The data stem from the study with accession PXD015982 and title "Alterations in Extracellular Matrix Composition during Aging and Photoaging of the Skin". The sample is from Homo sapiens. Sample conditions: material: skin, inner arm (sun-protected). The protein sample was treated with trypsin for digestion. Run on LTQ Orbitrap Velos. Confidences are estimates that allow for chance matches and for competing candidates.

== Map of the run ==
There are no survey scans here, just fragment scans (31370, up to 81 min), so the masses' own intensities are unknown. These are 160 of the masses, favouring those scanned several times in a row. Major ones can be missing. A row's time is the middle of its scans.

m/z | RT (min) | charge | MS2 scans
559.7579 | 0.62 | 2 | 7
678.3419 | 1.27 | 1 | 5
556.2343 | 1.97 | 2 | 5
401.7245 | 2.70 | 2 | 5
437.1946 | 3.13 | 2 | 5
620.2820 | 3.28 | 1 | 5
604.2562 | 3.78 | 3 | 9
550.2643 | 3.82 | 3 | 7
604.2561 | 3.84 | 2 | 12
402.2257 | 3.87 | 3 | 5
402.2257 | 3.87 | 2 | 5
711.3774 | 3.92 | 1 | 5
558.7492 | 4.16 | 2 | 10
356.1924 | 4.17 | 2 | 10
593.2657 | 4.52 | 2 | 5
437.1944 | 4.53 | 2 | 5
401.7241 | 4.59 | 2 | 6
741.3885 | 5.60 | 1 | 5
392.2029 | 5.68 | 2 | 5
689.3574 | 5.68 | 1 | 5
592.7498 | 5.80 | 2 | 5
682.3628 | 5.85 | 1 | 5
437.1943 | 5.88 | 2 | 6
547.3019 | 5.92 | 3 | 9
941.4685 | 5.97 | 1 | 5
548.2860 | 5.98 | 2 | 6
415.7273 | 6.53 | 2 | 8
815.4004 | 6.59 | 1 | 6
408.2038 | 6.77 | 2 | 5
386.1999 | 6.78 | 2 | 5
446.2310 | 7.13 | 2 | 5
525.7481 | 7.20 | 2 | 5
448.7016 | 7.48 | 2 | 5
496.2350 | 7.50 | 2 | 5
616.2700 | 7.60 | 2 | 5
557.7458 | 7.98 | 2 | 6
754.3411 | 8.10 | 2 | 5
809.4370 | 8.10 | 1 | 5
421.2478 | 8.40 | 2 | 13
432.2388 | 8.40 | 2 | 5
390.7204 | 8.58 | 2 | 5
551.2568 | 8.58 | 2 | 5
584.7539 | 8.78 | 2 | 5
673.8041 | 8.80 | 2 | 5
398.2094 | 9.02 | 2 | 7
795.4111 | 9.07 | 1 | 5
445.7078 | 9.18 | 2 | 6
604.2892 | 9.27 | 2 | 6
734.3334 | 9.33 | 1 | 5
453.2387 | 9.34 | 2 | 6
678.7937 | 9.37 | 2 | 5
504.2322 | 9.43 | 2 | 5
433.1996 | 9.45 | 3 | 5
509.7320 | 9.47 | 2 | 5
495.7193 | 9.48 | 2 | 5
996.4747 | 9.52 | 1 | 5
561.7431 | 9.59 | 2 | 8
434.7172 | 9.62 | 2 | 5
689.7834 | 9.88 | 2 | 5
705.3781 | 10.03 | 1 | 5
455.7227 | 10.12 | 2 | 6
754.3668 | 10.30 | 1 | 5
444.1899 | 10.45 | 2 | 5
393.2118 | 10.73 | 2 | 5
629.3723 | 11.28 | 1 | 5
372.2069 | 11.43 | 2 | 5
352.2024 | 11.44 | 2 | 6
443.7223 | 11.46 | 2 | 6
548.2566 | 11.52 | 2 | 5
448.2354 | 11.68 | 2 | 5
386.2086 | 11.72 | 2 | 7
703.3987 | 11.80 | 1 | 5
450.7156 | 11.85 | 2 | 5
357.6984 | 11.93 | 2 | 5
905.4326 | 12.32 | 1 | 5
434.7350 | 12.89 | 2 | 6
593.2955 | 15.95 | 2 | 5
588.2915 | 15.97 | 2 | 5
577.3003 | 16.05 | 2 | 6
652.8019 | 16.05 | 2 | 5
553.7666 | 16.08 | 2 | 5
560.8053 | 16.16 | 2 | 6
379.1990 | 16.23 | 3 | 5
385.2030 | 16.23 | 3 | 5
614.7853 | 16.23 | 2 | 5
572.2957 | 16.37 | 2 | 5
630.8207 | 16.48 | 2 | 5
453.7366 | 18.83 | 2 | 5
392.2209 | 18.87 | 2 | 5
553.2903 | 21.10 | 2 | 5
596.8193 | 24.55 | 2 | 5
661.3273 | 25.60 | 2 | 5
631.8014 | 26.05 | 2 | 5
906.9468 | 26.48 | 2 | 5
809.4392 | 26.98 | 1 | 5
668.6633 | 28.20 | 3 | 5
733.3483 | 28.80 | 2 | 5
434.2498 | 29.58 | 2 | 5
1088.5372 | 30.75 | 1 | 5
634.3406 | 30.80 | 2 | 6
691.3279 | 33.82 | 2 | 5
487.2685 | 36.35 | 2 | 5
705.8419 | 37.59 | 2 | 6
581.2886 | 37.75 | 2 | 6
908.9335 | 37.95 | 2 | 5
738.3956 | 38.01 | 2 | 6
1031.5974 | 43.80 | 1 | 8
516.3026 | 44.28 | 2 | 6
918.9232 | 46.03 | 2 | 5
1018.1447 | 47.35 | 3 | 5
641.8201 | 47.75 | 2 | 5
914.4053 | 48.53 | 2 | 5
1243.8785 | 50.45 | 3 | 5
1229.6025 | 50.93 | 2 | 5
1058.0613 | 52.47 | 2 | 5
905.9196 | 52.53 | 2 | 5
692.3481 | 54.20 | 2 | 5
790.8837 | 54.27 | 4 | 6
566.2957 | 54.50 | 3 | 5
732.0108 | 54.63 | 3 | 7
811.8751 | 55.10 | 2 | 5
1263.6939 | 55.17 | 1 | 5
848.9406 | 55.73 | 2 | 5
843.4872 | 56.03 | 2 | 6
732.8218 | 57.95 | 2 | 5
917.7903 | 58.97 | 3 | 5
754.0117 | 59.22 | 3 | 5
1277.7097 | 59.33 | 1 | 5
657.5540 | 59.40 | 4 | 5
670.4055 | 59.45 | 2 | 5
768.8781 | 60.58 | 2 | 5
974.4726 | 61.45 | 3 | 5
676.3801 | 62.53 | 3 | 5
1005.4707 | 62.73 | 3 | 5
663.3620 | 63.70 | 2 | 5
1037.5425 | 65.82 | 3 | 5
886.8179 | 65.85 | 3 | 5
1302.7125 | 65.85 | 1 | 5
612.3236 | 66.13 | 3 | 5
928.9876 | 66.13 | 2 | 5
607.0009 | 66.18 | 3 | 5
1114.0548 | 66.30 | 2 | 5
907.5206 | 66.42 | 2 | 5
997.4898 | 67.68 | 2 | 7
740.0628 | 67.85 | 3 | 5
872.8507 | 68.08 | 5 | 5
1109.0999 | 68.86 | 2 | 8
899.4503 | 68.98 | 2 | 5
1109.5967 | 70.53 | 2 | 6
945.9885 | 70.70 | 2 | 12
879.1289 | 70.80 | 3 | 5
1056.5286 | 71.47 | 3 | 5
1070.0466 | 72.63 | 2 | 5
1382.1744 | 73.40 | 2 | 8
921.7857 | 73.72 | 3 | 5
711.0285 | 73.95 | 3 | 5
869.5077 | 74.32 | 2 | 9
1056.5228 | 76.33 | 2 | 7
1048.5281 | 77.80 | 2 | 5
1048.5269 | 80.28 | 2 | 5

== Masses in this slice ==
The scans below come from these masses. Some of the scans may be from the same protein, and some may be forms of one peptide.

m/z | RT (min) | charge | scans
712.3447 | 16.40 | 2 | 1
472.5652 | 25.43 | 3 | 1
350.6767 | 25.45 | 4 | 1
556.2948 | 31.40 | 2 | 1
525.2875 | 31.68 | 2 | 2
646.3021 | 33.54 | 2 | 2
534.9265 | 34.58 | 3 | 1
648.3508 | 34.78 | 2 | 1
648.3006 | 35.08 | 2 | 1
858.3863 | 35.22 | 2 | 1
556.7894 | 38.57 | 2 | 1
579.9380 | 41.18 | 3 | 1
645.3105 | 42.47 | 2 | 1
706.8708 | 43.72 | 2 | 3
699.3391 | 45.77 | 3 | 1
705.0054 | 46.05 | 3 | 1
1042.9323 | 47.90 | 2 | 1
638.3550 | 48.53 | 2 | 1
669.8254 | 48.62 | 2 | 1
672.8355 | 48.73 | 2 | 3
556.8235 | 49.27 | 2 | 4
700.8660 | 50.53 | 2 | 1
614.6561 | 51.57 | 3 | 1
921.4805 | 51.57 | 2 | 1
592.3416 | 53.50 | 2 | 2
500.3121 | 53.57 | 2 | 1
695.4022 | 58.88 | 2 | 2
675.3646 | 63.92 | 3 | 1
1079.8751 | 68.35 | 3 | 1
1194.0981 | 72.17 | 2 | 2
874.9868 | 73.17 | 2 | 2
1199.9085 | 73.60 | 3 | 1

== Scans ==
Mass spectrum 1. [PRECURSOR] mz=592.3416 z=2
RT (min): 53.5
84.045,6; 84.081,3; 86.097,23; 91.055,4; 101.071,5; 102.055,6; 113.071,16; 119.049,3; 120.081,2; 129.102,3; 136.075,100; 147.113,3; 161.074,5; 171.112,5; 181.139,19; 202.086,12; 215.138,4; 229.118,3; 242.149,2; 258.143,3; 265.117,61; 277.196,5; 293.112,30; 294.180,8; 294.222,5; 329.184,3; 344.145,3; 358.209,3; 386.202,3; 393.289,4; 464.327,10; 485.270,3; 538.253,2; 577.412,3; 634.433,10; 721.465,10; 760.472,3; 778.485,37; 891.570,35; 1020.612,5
Best hit: YELGSGLAVLR[+6.0201] - almost certain
From: Basement membrane-specific heparan sulfate proteoglycan core protein (HSPG2, P98160)
Annotated peaks: 84.045 [imm E-18], 86.097 [imm L/I], 102.055 [imm E], 136.075 [imm Y], 171.112 [int LG], 181.139 [y1], 242.149 [int GLA], 258.143 [int LGS], 265.117 [a2], 277.196 [y2-17], 293.112 [b2], 294.222 [y2], 329.184 [int SGLA], 393.289 [y3], 464.327 [y4], 577.412 [y5], 634.433 [y6], 721.465 [y7], 760.472 [y8-18], 778.485 [y8], 891.570 [y9], 1020.612 [y10]

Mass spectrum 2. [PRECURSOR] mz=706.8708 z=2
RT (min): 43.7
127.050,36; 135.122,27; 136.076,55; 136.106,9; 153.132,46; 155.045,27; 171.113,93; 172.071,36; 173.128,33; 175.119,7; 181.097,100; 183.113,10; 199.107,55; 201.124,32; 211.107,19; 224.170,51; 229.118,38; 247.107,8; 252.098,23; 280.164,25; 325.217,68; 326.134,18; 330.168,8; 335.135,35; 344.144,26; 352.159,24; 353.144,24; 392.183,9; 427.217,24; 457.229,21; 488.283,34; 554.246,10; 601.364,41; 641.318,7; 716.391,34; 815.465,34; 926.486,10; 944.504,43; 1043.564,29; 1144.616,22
Best hit: GNPTVEVDLYTAK[+6.0201] - almost certain
From: Gamma-enolase (ENO2, P09104)
Annotated peaks: 135.122 [y1-18], 136.076 [imm Y], 136.106 [y1-17], 153.132 [y1], 155.045 [b2-17], 171.113 [int PT-28], 172.071 [b2], 173.128 [int TV-28], 181.097 [int PT-18], 183.113 [int TV-18], 199.107 [int PT], 201.124 [int TV], 211.107 [int VE-18], 224.170 [y2], 229.118 [int VE], 252.098 [b3-17], 325.217 [y3], 326.134 [int EVD-18], 330.168 [int TVE], 344.144 [int EVD], 352.159 [b4-18], 353.144 [b4-17], 392.183 [int DLY], 427.217 [int PTVE], 457.229 [int EVDL], 488.283 [y4], 601.364 [y5], 716.391 [y6], 815.465 [y7], 926.486 [y8-18], 944.504 [y8], 1043.564 [y9], 1144.616 [y10]

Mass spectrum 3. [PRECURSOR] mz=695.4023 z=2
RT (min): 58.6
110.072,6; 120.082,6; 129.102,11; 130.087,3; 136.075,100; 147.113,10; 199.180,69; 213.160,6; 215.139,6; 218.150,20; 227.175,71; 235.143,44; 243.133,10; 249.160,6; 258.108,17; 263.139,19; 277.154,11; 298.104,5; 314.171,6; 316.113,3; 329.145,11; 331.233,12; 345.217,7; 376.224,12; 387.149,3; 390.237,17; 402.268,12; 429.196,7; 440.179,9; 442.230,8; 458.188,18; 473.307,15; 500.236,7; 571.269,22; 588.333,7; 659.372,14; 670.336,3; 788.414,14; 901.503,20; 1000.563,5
Best hit: LLYVLEADAAIAK - almost certain
From: Periplakin (PPL, O60437)
Annotated peaks: 129.102 [y1-18], 130.087 [y1-17], 136.075 [imm Y], 147.113 [y1], 199.180 [a2], 213.160 [int VL], 215.139 [int LE-28], 218.150 [y2], 227.175 [b2], 235.143 [int YV-28], 243.133 [int LE], 249.160 [int LY-28], 258.108 [int ADA], 263.139 [int YV], 277.154 [int LY], 298.104 [int EAD-18], 314.171 [int LEA], 316.113 [int EAD], 329.145 [int ADAA], 331.233 [y3], 376.224 [int LYV], 387.149 [int EADA], 390.237 [b3], 402.268 [y4], 429.196 [int LEAD], 473.307 [y5], 588.333 [y6], 659.372 [y7], 788.414 [y8], 901.503 [y9], 1000.563 [y10]

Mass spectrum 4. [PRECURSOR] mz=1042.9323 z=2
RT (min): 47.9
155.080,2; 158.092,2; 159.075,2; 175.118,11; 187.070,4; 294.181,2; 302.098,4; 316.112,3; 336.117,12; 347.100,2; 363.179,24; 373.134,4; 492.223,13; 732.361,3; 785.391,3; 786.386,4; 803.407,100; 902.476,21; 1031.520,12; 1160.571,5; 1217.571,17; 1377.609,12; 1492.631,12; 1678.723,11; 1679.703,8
Best hit: DGYAGEDC[+57.0215]GEEVPTIEGMR - almost certain
From: Tenascin-X (TNXB, P22105)
Annotated peaks: 158.092 [y1-17], 159.075 [int GE-28], 175.118 [y1], 187.070 [int GE], 302.098 [int GED], 316.112 [int GEE], 336.117 [b3], 347.100 [int C[+57.0215]GE], 363.179 [y3], 373.134 [int AGED], 492.223 [y4], 785.391 [y7-18], 786.386 [y7-17], 803.407 [y7], 902.476 [y8], 1031.520 [y9], 1160.571 [y10], 1217.571 [y11], 1377.609 [y12], 1492.631 [y13], 1678.723 [y15]

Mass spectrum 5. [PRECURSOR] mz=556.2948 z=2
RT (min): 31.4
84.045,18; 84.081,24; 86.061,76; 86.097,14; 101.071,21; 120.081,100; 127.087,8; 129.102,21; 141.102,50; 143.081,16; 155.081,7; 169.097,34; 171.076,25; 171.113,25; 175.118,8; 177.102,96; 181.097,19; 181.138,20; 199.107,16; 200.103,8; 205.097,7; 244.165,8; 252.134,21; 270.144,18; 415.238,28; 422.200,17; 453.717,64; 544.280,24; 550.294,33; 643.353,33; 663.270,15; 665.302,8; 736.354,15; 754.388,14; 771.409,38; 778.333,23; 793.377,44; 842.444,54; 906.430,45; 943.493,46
Best hit: APTAQVESFR[+6.0201] - almost certain
From: Tenascin (TNC, P24821)
Annotated peaks: 84.045 [imm E-18], 101.071 [imm Q], 120.081 [imm F], 141.102 [a2], 169.097 [b2], 171.113 [int PT-28], 181.097 [int PT-18], 181.138 [y1], 199.107 [int PT], 200.103 [int AQ], 252.134 [b3-18], 270.144 [b3], 415.238 [y3], 544.280 [y4], 550.294 [b6-18], 643.353 [y5], 754.388 [y6-17], 771.409 [y6], 842.444 [y7], 943.493 [y8]

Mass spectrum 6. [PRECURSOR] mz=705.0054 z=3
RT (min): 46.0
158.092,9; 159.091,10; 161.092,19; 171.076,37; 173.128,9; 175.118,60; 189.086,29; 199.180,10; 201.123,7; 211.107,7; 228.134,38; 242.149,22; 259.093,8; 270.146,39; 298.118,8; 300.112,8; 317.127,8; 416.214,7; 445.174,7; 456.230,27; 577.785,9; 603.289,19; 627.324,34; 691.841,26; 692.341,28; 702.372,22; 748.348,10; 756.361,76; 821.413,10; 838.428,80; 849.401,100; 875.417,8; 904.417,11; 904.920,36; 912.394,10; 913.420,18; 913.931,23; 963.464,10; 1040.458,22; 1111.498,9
Best hit: STVQWEEVC[+57.0215]RPWVSGHR - almost certain
From: Coagulation factor XIII A chain (F13A1, P00488)
Annotated peaks: 158.092 [y1-17], 159.091 [imm W], 161.092 [a2], 171.076 [b2-18], 173.128 [int TV-28], 175.118 [y1], 189.086 [b2], 201.123 [int TV], 228.134 [int VQ], 259.093 [int EE], 270.146 [b3-18], 416.214 [b4], 445.174 [int WEE], 456.230 [y4], 577.785 [y9^2], 627.324 [y10^2], 691.841 [y11^2], 692.341 [y11^2 M+1], 756.361 [y12^2], 838.428 [y7], 849.401 [y13^2], 904.417 [y14-18^2], 904.920 [y14-17^2]

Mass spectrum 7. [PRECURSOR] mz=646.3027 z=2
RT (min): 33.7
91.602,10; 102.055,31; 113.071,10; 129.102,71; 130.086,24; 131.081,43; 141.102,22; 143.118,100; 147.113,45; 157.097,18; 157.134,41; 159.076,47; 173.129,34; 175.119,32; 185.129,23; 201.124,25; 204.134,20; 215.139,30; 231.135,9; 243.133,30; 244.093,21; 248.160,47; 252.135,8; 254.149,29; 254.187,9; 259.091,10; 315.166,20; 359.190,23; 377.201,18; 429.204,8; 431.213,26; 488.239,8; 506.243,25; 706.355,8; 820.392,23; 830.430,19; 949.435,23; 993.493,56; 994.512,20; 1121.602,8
Best hit: unassigned

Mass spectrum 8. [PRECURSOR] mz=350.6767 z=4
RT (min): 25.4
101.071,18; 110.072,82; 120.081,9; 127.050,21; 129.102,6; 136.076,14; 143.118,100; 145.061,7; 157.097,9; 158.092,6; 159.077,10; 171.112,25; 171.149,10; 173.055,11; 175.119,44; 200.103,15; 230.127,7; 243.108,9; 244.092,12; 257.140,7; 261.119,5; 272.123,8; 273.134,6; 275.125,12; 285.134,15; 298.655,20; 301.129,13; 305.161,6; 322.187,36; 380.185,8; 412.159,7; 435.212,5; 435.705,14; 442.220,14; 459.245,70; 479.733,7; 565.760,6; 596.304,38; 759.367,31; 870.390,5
Best hit: AVVGDAQYHHFR - almost certain
From: Galectin-7 (LGALS7, P47929)
Annotated peaks: 101.071 [imm Q], 110.072 [imm H], 120.081 [imm F], 129.102 [int VG-28], 136.076 [imm Y], 143.118 [a2], 145.061 [int GD-28], 157.097 [int VG], 158.092 [y1-17], 171.112 [b2], 173.055 [int GD], 175.119 [y1], 200.103 [int AQ], 230.127 [y3^2], 244.092 [int GDA], 257.140 [int HF-28], 272.123 [int VGD], 273.134 [int YH-28], 275.125 [int HH], 285.134 [int HF], 298.655 [y4^2], 301.129 [int YH], 305.161 [y2-17], 322.187 [y2], 380.185 [y5^2], 435.705 [y6-17^2], 442.220 [y3-17], 459.245 [y3], 479.733 [y7^2], 565.760 [y9^2], 596.304 [y4], 759.367 [y5]

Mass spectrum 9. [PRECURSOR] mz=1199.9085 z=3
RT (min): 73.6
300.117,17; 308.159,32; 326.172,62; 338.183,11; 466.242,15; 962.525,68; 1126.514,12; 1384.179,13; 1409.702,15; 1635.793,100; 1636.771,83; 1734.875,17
Best hit: ELTVTDATPDSLSLSWM[+15.9949]VPEGQFDHFLVQYR - less likely; or ELTVTDATP[+15.9949]DSLSLSWMVPEGQFDHFLVQYR - less likely; or ELTVTDATPDSLSLSW[+15.9949]MVPEGQFDHFLVQYR - less likely
Positional isomers that this scan does not fully resolve.
From: Tenascin-X (TNXB, P22105), if the peptide is right
Annotated peaks for the first candidate: 326.172 [b3-18], 338.183 [y2], 466.242 [y3], 962.525 [y7], 1384.179 [y23^2], 1409.702 [y11], 1635.793 [y13], 1734.875 [y14]

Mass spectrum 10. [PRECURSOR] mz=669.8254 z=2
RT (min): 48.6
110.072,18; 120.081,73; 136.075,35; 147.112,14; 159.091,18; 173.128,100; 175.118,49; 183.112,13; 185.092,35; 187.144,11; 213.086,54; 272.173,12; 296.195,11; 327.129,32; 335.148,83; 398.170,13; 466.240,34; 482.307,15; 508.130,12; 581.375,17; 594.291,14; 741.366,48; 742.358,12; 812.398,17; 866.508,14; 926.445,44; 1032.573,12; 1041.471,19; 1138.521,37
Best hit: SIPDNAFQSFGR - almost certain
From: Chondroadherin (CHAD, O15335)
Annotated peaks: 120.081 [imm F], 173.128 [a2], 175.118 [y1], 183.112 [b2-18], 185.092 [int PD-28], 213.086 [int PD], 327.129 [int PDN], 466.240 [y4], 741.366 [y6], 812.398 [y7], 926.445 [y8], 1041.471 [y9], 1138.521 [y10]

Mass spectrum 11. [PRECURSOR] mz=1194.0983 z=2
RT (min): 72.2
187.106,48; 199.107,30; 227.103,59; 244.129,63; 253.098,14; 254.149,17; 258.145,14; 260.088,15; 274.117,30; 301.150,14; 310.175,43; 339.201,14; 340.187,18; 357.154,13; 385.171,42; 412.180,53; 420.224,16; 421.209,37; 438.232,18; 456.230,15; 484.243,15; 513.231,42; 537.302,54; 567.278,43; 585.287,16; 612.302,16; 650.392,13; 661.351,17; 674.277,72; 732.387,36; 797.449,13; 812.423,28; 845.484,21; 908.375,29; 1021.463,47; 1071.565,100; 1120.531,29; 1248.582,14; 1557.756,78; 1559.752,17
Best hit: SVGLSWTVPEGQFDSFIVQYK - highly likely
From: Tenascin-X (TNXB, P22105)
Annotated peaks: 187.106 [b2], 244.129 [b3], 258.145 [int GLS], 310.175 [y2], 339.201 [b4-18], 412.180 [int PEGQ], 420.224 [y3-18], 421.209 [y3-17], 438.232 [y3], 537.302 [y4], 650.392 [y5], 674.277 [int PEGQFD], 797.449 [y6], 812.423 [b8-18], 1557.756 [y13]

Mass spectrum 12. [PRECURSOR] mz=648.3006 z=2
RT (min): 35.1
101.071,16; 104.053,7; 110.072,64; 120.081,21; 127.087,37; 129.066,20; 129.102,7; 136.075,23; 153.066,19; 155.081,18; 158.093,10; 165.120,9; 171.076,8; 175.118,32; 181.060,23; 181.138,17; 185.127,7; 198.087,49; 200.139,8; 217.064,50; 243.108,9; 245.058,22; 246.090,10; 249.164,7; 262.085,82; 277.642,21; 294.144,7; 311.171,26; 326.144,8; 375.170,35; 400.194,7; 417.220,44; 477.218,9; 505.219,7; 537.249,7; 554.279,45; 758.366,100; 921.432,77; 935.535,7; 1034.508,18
Best hit: M[+15.9949]NLYGFHGGQR - almost certain
From: Tenascin-X (TNXB, P22105)
Annotated peaks: 101.071 [imm Q], 104.053 [imm M], 110.072 [imm H], 120.081 [imm F], 136.075 [imm Y], 158.093 [y1-17], 175.118 [y1], 198.087 [b2-64], 243.108 [int GGQ], 245.058 [b2-17], 262.085 [b2], 277.642 [y5^2], 311.171 [b3-64], 375.170 [b3], 400.194 [y4-17], 417.220 [y4], 505.219 [int YGFH], 537.249 [y5-17], 554.279 [y5], 758.366 [y7], 921.432 [y8], 1034.508 [y9]

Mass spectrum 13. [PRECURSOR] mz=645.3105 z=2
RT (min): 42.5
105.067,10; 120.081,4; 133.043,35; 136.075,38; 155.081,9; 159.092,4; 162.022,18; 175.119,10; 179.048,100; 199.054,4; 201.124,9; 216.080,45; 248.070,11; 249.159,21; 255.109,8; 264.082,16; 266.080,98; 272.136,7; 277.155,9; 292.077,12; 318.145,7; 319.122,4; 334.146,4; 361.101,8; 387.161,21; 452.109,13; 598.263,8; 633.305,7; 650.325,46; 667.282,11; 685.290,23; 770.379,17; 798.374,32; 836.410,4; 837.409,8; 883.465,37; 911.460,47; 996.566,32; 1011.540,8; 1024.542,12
Best hit: DRDPNSLLISC[+57.0215] - almost certain
From: Tenascin-X (TNXB, P22105)
Annotated peaks: 133.043 [imm C(cam)], 179.048 [y1], 201.124 [int SL], 248.070 [y2-18], 255.109 [b2-17], 266.080 [y2], 272.136 [b2], 334.146 [b6-18^2], 387.161 [b3], 598.263 [b5], 667.282 [b6-18], 685.290 [b6], 770.379 [a7], 798.374 [b7], 883.465 [a8], 911.460 [b8], 1024.542 [b9]

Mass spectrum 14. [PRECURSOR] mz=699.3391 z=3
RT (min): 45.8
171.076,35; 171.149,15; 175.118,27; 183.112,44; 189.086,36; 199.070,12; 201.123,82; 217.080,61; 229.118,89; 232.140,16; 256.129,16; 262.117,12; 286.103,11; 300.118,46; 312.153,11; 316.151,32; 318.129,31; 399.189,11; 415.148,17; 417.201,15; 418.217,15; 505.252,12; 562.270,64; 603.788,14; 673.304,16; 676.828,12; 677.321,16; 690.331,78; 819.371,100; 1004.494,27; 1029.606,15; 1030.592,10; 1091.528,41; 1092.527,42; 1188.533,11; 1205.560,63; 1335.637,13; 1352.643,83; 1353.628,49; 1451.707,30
Best hit: LDTSEVVFNSK[+57.0215]EQGSWGR - highly likely
From: Galectin-7 (LGALS7, P47929)
Annotated peaks: 171.076 [int TS-18], 175.118 [y1], 189.086 [int TS], 199.070 [int DT-18], 201.123 [a2], 217.080 [int DT], 229.118 [b2], 232.140 [y2], 262.117 [int FN], 300.118 [int TSE-18], 312.153 [b3-18], 316.151 [int SEV], 318.129 [int TSE], 399.189 [b4-18], 417.201 [b4], 418.217 [y3], 505.252 [y4], 562.270 [y5], 673.304 [y6-17], 676.828 [y11^2], 690.331 [y6], 819.371 [y7], 1004.494 [y8], 1091.528 [y9], 1092.527 [b10], 1188.533 [y10-17], 1205.560 [y10], 1352.643 [y11], 1451.707 [y12]

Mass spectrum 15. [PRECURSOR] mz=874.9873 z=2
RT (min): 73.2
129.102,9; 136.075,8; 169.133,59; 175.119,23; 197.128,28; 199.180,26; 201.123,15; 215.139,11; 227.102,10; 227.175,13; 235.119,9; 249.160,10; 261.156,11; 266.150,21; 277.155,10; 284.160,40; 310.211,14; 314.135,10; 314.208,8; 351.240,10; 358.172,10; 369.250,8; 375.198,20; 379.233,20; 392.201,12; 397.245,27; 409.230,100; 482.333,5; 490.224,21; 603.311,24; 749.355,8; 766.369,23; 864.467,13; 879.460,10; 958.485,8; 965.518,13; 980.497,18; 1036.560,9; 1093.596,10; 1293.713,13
Best hit: unassigned

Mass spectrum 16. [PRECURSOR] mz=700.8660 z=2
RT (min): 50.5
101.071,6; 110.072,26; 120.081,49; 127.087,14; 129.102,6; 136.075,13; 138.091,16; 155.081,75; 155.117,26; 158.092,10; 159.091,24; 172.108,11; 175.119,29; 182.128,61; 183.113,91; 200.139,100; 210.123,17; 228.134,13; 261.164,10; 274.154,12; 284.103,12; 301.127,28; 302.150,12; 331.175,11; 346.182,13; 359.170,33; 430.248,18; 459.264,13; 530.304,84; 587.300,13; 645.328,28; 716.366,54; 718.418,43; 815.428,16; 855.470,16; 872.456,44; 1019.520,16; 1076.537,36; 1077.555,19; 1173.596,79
Best hit: QVPGFGVADALGNR - almost certain
From: Dermokine (DMKN, Q6E0U4)
Annotated peaks: 101.071 [a1], 120.081 [imm F], 127.087 [int PG-28], 155.081 [int PG], 158.092 [y1-17], 175.119 [y1], 200.139 [a2], 210.123 [b2-18], 228.134 [b2], 302.150 [int PGF], 346.182 [y3], 359.170 [int PGFG], 459.264 [y4], 530.304 [y5], 587.300 [y12^2], 645.328 [y6], 716.366 [y7], 815.428 [y8], 872.456 [y9], 1019.520 [y10], 1076.537 [y11], 1173.596 [y12]

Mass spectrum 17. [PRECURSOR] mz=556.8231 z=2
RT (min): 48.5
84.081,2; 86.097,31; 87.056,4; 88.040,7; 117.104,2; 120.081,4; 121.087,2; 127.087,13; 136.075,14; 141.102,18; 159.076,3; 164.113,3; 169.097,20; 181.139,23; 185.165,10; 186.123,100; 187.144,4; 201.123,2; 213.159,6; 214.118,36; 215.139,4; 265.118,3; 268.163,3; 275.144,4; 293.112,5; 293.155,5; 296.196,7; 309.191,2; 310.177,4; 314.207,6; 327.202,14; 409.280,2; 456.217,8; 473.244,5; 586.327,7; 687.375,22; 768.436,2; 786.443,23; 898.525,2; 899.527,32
Best hit: NVLVTLYER[+6.0201] - almost certain
From: SPARC (SPARC, P09486)
Annotated peaks: 86.097 [imm L/I], 87.056 [a1], 136.075 [imm Y], 164.113 [y1-17], 181.139 [y1], 185.165 [int VL-28], 186.123 [a2], 187.144 [int TL-28], 201.123 [int VT], 213.159 [int VL], 214.118 [b2], 215.139 [int TL], 265.118 [int YE-28], 293.112 [int YE], 293.155 [y2-17], 296.196 [int LVT-18], 309.191 [b3-18], 314.207 [int LVT], 327.202 [b3], 456.217 [y3-17], 473.244 [y3], 586.327 [y4], 687.375 [y5], 768.436 [y6-18], 786.443 [y6], 899.527 [y7]

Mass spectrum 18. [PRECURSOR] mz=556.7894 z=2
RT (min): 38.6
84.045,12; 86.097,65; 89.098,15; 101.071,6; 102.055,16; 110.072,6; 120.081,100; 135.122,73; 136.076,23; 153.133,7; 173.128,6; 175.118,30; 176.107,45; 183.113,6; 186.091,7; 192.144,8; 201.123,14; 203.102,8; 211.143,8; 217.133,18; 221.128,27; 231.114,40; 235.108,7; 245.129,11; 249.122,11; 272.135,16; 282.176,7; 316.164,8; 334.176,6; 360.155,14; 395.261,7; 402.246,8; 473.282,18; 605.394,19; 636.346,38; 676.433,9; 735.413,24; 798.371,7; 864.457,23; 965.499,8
Best hit: FTEVYAINR - almost certain
From: Periplakin (PPL, O60437)
Annotated peaks: 84.045 [imm E-18], 86.097 [imm L/I], 102.055 [imm E], 120.081 [imm F], 136.076 [imm Y], 175.118 [y1], 221.128 [a2], 231.114 [b2-18], 235.108 [int YA], 249.122 [b2], 272.135 [y2-17], 334.176 [int VYA], 360.155 [b3-18], 402.246 [y3], 473.282 [y4], 636.346 [y5], 735.413 [y6], 864.457 [y7], 965.499 [y8]

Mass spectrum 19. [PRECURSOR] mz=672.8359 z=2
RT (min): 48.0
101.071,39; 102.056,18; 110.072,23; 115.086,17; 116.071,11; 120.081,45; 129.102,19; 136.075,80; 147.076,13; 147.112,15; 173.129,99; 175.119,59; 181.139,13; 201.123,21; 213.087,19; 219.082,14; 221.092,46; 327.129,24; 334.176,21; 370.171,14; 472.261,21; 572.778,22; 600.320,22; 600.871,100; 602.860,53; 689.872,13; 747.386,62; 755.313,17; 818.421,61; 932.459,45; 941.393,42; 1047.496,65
Compared with scan 10, this peptide measures about 6.02 Da heavier. Moved by the same mass: that scan's y1 to 181.139, y4 to 472.261, y6 to 747.386, y7 to 818.421, y8 to 932.459.
Best hit: SIPDNAFQSFGR[+6.0201] - almost certain
From: Chondroadherin (CHAD, O15335)
Annotated peaks: 101.071 [imm Q], 120.081 [imm F], 173.129 [a2], 181.139 [y1], 201.123 [b2], 213.087 [int PD], 327.129 [int PDN], 472.261 [y4], 572.778 [y10^2], 600.320 [y5], 747.386 [y6], 818.421 [y7], 932.459 [y8], 1047.496 [y9]

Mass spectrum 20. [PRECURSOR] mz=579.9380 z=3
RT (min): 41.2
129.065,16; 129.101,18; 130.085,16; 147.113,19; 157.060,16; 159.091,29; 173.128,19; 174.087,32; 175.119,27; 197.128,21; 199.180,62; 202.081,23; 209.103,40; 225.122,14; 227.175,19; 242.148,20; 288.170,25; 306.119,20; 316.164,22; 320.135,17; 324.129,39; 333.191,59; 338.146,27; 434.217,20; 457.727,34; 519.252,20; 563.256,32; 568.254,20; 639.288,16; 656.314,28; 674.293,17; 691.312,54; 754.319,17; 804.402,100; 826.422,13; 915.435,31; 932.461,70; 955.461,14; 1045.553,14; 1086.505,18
Best hit: NSIEAHMEAVHADWK - almost certain
From: Periplakin (PPL, O60437)
Annotated peaks: 129.101 [y1-18], 130.085 [y1-17], 147.113 [y1], 159.091 [imm W], 174.087 [a2], 202.081 [b2], 316.164 [y2-17], 320.135 [int EAH-18], 324.129 [int HAD], 333.191 [y2], 338.146 [int EAH], 519.252 [y4], 639.288 [y5-17], 656.314 [y5], 826.422 [y7], 955.461 [y8], 1086.505 [y9]
Likely co-fragmented peptide: LLQLQEQMR (2+, m/z 579.82): 175.119 [y1], 227.175 [b2], 434.217 [y3], 563.256 [y4], 804.402 [y6], 932.461 [y7]

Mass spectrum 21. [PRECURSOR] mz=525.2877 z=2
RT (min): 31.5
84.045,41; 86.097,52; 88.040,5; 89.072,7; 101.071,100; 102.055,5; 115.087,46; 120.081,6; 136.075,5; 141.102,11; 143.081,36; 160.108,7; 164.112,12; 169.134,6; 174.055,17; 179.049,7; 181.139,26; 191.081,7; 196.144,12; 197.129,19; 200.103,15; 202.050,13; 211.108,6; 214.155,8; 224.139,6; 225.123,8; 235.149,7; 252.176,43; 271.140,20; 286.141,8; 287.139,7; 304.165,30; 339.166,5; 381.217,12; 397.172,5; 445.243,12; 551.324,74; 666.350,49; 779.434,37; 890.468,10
Best hit: AAQLDGLEAR[+6.0201] - almost certain
From: Laminin subunit beta-2 (LAMB2, P55268)
Annotated peaks: 84.045 [imm E-18], 86.097 [imm L/I], 88.040 [imm D], 101.071 [imm Q], 102.055 [imm E], 115.087 [a2], 143.081 [b2], 164.112 [y1-17], 181.139 [y1], 200.103 [int AQ], 235.149 [y2-17], 252.176 [y2], 271.140 [b3], 286.141 [int LDG], 381.217 [y3], 445.243 [y8-18^2], 551.324 [y5], 666.350 [y6], 779.434 [y7], 890.468 [y8-17]

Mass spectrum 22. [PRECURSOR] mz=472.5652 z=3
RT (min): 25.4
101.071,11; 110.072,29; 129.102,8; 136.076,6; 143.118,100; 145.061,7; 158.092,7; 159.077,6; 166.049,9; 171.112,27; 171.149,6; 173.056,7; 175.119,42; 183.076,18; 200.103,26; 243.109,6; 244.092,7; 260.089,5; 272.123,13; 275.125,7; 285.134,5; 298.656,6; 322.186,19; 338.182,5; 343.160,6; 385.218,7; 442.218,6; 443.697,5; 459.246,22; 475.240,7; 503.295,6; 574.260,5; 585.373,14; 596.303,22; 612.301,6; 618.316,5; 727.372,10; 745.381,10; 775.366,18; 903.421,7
Best hit: AVVGDAQYH[+15.9949]HFR - about even; or AVVGDAQYHH[+15.9949]FR - less likely
Positional isomers that this scan does not fully resolve.
From: Galectin-7 (LGALS7, P47929), if the peptide is right
Annotated peaks for the first candidate: 101.071 [imm Q], 110.072 [imm H], 136.076 [imm Y], 143.118 [a2], 145.061 [int GD-28], 158.092 [y1-17], 171.112 [b2], 173.056 [int GD], 175.119 [y1], 200.103 [int AQ], 244.092 [int GDA], 272.123 [int VGD], 285.134 [int HF], 322.186 [y2], 343.160 [int VGDA], 442.218 [y3-17], 443.697 [y6-17^2], 459.246 [y3], 612.301 [y4], 775.366 [y5], 903.421 [y6]

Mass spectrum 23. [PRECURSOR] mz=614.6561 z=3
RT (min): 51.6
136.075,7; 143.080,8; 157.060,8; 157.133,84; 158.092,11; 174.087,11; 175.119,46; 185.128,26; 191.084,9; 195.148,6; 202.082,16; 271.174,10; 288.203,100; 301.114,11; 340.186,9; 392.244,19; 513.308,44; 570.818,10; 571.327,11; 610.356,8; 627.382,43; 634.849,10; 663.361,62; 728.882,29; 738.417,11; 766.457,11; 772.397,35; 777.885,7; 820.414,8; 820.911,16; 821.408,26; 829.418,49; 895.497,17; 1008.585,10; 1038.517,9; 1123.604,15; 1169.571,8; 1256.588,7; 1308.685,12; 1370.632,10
Best hit: ALNSMGQDLERPLELR - almost certain
From: Desmoglein-1 (DSG1, Q02413)
Annotated peaks: 157.133 [a2], 158.092 [y1-17], 174.087 [int NS-28], 175.119 [y1], 185.128 [b2], 202.082 [int NS], 271.174 [a3], 288.203 [y2], 301.114 [int GQD], 340.186 [int PLE], 392.244 [y6^2], 513.308 [y8^2], 570.818 [y9^2], 610.356 [y5-17], 627.382 [y5], 634.849 [y10^2], 663.361 [y11^2], 728.882 [y12^2], 766.457 [y6-17], 772.397 [y13^2], 777.885 [b14^2], 820.414 [y14-18^2], 820.911 [y14-17^2], 821.408 [y14-17^2 M+1], 829.418 [y14^2], 895.497 [y7-17], 1008.585 [y8-17], 1123.604 [y9-17], 1308.685 [y11-17]

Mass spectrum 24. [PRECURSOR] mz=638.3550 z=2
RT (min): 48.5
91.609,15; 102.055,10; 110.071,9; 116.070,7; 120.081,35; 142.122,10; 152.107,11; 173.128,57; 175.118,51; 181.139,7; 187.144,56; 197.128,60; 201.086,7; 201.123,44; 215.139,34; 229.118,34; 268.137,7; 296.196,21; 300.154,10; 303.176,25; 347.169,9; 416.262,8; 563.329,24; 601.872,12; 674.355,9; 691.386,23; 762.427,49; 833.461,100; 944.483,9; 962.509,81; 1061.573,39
Best hit: LTVEAAQFIQR - almost certain
From: Steryl-sulfatase (STS, P08842)
Annotated peaks: 102.055 [imm E], 120.081 [imm F], 173.128 [int TV-28], 175.118 [y1], 187.144 [a2], 197.128 [b2-18], 201.086 [int EA], 201.123 [int TV], 215.139 [b2], 229.118 [int VE], 296.196 [b3-18], 300.154 [int VEA], 303.176 [y2], 347.169 [int AQF], 416.262 [y3], 563.329 [y4], 674.355 [y5-17], 691.386 [y5], 762.427 [y6], 833.461 [y7], 944.483 [y8-18], 962.509 [y8], 1061.573 [y9]

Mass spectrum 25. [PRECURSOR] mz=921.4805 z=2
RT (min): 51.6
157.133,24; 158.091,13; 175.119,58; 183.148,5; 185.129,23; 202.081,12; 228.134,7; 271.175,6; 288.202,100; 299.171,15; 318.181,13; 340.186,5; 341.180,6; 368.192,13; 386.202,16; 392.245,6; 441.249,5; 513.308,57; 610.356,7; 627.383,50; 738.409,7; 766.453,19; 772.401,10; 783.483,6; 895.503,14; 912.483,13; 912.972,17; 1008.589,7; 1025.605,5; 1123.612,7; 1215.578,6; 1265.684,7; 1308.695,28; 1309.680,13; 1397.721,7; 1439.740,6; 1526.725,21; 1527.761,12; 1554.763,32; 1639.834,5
Same neutral mass as scan 23, at another charge and at about the same time. Recurring here: scan 23's b2, y1, y2, y5, y8^2 and y13^2.
Best hit: ALNSMGQDLERPLELR - almost certain
From: Desmoglein-1 (DSG1, Q02413)
Annotated peaks: 157.133 [a2], 158.091 [y1-17], 175.119 [y1], 185.129 [b2], 202.081 [int NS], 228.134 [int LN], 271.175 [a3], 288.202 [y2], 299.171 [b3], 340.186 [int PLE], 368.192 [b4-18], 386.202 [b4], 513.308 [y8^2], 610.356 [y5-17], 627.383 [y5], 766.453 [y6-17], 772.401 [y13^2], 783.483 [y6], 895.503 [y7-17], 912.483 [parent-18^2], 912.972 [parent-17^2], 1008.589 [y8-17], 1025.605 [y8], 1123.612 [y9-17], 1215.578 [b11], 1308.695 [y11-17], 1439.740 [y12-17], 1554.763 [b14], 1639.834 [y14-18]

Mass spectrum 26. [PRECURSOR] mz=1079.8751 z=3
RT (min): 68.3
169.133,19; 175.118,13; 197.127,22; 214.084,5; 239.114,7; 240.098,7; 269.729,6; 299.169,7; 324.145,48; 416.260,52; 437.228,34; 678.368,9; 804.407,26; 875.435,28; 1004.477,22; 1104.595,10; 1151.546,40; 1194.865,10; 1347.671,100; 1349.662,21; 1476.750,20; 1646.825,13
Best hit: WHLLQQQGLSGSQQGLEPVFEAC[+57.0215]LDQLR - highly likely
From: Keratin, type II cytoskeletal 78 (KRT78, Q8N1N4) (or a close relative)
Annotated peaks: 169.133 [int PV-28], 175.118 [y1], 197.127 [int PV], 299.169 [int QGL], 324.145 [b2], 416.260 [y3], 437.228 [b3], 678.368 [b5], 804.407 [y6], 875.435 [y7], 1004.477 [y8], 1104.595 [b9], 1151.546 [y9], 1347.671 [y11], 1646.825 [y14]

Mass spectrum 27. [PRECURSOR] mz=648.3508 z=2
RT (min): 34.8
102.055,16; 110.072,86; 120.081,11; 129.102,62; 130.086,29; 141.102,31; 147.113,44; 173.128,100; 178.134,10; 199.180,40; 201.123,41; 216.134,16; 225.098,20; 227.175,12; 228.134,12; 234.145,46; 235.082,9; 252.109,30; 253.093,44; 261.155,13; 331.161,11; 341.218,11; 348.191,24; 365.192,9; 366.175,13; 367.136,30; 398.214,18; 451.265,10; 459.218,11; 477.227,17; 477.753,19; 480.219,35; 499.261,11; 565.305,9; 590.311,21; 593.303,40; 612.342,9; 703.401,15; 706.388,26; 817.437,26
Best hit: ILDHNLLENSK - almost certain
From: Lumican (LUM, P51884)
Annotated peaks: 102.055 [imm E], 110.072 [imm H], 129.102 [y1-18], 130.086 [y1-17], 147.113 [y1], 199.180 [a2], 216.134 [y2-18], 225.098 [int DH-28], 227.175 [b2], 228.134 [int NL], 234.145 [y2], 252.109 [int HN], 253.093 [int DH], 331.161 [y3-17], 341.218 [int NLL], 348.191 [y3], 365.192 [int HNL], 366.175 [int LDH], 367.136 [int DHN], 459.218 [y4-18], 477.227 [y4], 477.753 [y8^2], 480.219 [int LDHN], 565.305 [a5], 590.311 [y5], 593.303 [b5], 703.401 [y6], 706.388 [b6], 817.437 [y7]

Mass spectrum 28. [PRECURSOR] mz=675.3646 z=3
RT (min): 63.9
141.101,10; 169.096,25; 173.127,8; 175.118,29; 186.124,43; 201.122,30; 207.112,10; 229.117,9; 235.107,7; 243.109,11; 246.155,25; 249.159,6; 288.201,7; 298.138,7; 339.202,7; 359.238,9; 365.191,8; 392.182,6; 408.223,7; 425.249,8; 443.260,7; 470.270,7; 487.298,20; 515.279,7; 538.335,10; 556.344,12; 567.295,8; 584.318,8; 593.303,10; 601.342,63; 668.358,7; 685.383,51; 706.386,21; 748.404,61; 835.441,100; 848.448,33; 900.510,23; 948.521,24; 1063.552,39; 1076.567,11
Best hit: [+57.0215]-GLKSLEYLDLSFNQIAR - about even; or GLK[+57.0215]SLEYLDLSFNQIAR - less likely
Positional isomers that this scan does not fully resolve.
From: Lumican (LUM, P51884), if the peptide is right
Annotated peaks for the first candidate: 173.127 [int SL-28], 175.118 [y1], 201.122 [int SL], 207.112 [int SF-28], 229.117 [int LD], 235.107 [int SF], 243.109 [int NQ], 246.155 [y2], 339.202 [b3-17], 359.238 [y3], 392.182 [int YLD], 425.249 [b4-18], 443.260 [b4], 470.270 [y4-17], 487.298 [y4], 538.335 [b5-18], 556.344 [b5], 584.318 [y5-17], 601.342 [y5], 668.358 [b6-17], 685.383 [b6], 748.404 [y6], 835.441 [y7], 848.448 [b7], 948.521 [y8], 1063.552 [y9], 1076.567 [b9]

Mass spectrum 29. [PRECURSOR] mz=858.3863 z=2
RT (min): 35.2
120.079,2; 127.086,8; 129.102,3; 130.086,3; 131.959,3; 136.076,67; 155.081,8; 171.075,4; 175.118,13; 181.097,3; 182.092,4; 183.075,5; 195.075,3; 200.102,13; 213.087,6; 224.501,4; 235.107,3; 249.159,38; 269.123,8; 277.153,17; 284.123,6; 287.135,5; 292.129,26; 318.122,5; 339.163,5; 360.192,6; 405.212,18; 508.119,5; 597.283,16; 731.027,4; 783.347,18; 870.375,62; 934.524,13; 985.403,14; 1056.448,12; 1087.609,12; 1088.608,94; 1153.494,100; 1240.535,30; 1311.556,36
Best hit: LYQASPADSGEYVC[+57.0215]R - almost certain
From: Basement membrane-specific heparan sulfate proteoglycan core protein (HSPG2, P98160)
Annotated peaks: 136.076 [imm Y], 175.118 [y1], 200.102 [int QA], 249.159 [a2], 269.123 [int QAS-18], 277.153 [b2], 284.123 [int PAD], 287.135 [int QAS], 292.129 [int YQ], 318.122 [y2-17], 405.212 [b3], 597.283 [y4], 783.347 [y6], 870.375 [y7], 985.403 [y8], 1056.448 [y9], 1153.494 [y10], 1240.535 [y11], 1311.556 [y12]

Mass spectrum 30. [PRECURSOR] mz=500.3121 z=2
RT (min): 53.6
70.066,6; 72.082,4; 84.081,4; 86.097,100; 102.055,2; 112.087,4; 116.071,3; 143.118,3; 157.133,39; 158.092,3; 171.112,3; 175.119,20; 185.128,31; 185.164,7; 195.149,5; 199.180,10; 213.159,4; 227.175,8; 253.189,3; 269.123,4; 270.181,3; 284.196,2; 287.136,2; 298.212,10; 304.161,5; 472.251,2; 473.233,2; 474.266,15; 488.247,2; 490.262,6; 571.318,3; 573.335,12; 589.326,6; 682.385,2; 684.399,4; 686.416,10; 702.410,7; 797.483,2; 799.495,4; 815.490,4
Best hit: ALILVDSLR - highly likely
From: Caspase-5 (CASP5, P51878)
Annotated peaks: 72.082 [imm V], 86.097 [imm L/I], 112.087 [imm R-17], 157.133 [a2], 158.092 [y1-17], 175.119 [y1], 185.128 [b2], 185.164 [int LV-28], 199.180 [int LI-28], 213.159 [int LV], 227.175 [int LI], 298.212 [b3], 472.251 [y4-18], 473.233 [y4-17], 490.262 [y4], 571.318 [y5-18], 589.326 [y5], 684.399 [y6-18], 702.410 [y6], 797.483 [y7-18], 815.490 [y7]

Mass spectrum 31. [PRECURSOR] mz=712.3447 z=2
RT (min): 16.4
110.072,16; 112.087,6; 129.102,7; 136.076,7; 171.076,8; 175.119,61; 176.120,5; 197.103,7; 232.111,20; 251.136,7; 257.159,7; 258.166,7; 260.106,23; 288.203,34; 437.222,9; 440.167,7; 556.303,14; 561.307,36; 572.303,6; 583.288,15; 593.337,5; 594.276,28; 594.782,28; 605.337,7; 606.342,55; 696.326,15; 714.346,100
Best hit: unassigned

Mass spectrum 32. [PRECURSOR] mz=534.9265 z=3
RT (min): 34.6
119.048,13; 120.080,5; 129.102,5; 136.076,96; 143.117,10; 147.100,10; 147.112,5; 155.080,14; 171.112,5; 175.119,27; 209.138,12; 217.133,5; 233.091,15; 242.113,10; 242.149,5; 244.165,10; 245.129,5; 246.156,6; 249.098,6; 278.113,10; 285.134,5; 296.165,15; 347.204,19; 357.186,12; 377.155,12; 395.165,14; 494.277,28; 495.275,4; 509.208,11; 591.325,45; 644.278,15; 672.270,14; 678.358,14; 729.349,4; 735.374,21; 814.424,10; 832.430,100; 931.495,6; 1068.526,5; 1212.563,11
Best hit: YNEQHVPGSPFTAR - almost certain
From: Filamin-A (FLNA, P21333)
Annotated peaks: 120.080 [imm F], 136.076 [imm Y], 155.080 [int PG], 175.119 [y1], 217.133 [int PF-28], 242.113 [int PGS], 245.129 [int PF], 246.156 [y2], 278.113 [b2], 296.165 [y5^2], 347.204 [y3], 377.155 [int EQH-18], 395.165 [int EQH], 494.277 [y4], 509.208 [int NEQH], 591.325 [y5], 644.278 [a5], 672.270 [b5], 678.358 [y6], 735.374 [y7], 814.424 [y8-18], 832.430 [y8], 931.495 [y9]

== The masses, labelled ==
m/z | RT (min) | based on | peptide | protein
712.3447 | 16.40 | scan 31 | unknown | -
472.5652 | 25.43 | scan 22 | AVVGDAQYH[+15.9949]HFR (only a guess) | LGALS7, if the peptide is right
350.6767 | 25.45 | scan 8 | AVVGDAQYHHFR | LGALS7
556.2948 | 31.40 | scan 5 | APTAQVESFR[+6.0201] | TNC
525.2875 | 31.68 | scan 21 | AAQLDGLEAR[+6.0201] | LAMB2
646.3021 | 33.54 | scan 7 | unknown | -
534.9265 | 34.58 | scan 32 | YNEQHVPGSPFTAR | FLNA
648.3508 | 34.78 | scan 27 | ILDHNLLENSK | LUM
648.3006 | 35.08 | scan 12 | M[+15.9949]NLYGFHGGQR | TNXB
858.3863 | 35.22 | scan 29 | LYQASPADSGEYVC[+57.0215]R | HSPG2
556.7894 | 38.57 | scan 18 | FTEVYAINR | PPL
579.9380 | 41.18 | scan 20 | NSIEAHMEAVHADWK | PPL
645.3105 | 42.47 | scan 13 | DRDPNSLLISC[+57.0215] | TNXB
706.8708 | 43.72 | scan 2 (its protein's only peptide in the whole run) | GNPTVEVDLYTAK[+6.0201] | ENO2 (rests on one peptide)
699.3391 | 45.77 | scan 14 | LDTSEVVFNSK[+57.0215]EQGSWGR | LGALS7
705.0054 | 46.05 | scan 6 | STVQWEEVC[+57.0215]RPWVSGHR | F13A1
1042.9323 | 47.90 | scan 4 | DGYAGEDC[+57.0215]GEEVPTIEGMR | TNXB
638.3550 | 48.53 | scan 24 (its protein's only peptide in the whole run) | LTVEAAQFIQR | STS (rests on one peptide)
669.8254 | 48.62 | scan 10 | SIPDNAFQSFGR | CHAD
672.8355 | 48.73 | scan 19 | SIPDNAFQSFGR[+6.0201] | CHAD
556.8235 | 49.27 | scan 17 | NVLVTLYER[+6.0201] | SPARC
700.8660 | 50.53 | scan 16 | QVPGFGVADALGNR | DMKN
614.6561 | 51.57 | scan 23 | ALNSMGQDLERPLELR | DSG1
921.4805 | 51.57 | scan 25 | ALNSMGQDLERPLELR | DSG1
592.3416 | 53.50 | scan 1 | YELGSGLAVLR[+6.0201] | HSPG2
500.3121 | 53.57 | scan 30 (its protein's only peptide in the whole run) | ALILVDSLR | CASP5 (rests on one peptide)
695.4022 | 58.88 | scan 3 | LLYVLEADAAIAK | PPL
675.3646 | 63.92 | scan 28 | [+57.0215]-GLKSLEYLDLSFNQIAR (only a guess) | LUM, if the peptide is right
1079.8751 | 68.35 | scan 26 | WHLLQQQGLSGSQQGLEPVFEAC[+57.0215]LDQLR | KRT78 (or a close relative)
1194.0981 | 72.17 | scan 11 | SVGLSWTVPEGQFDSFIVQYK | TNXB
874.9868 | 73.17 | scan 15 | unknown | -
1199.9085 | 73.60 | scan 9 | ELTVTDATPDSLSLSWM[+15.9949]VPEGQFDHFLVQYR (only a guess) | TNXB, if the peptide is right

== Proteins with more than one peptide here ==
- Scans 1 and 29: 2 peptides of Basement membrane-specific heparan sulfate proteoglycan core protein (HSPG2, P98160). These scans cover residues 2394-2408 and 3993-4003 of its 4391 residues.
- Scans 3, 18 and 20: 3 peptides of Periplakin (PPL, O60437). These scans cover residues 81-93, 289-303 and 846-854 of its 1756 residues.
- Scans 4, 11, 12 and 13: 4 peptides of Tenascin-X (TNXB, P22105). These scans cover residues 738-756, 1489-1509, 2053-2063 and 4172-4182 of its 4244 residues. Scan 9 may belong here too.
- Scans 8 and 14: 2 peptides of Galectin-7 (LGALS7, P47929). These scans cover residues 55-72 and 100-111 of its 136 residues. Scan 22 may belong here too.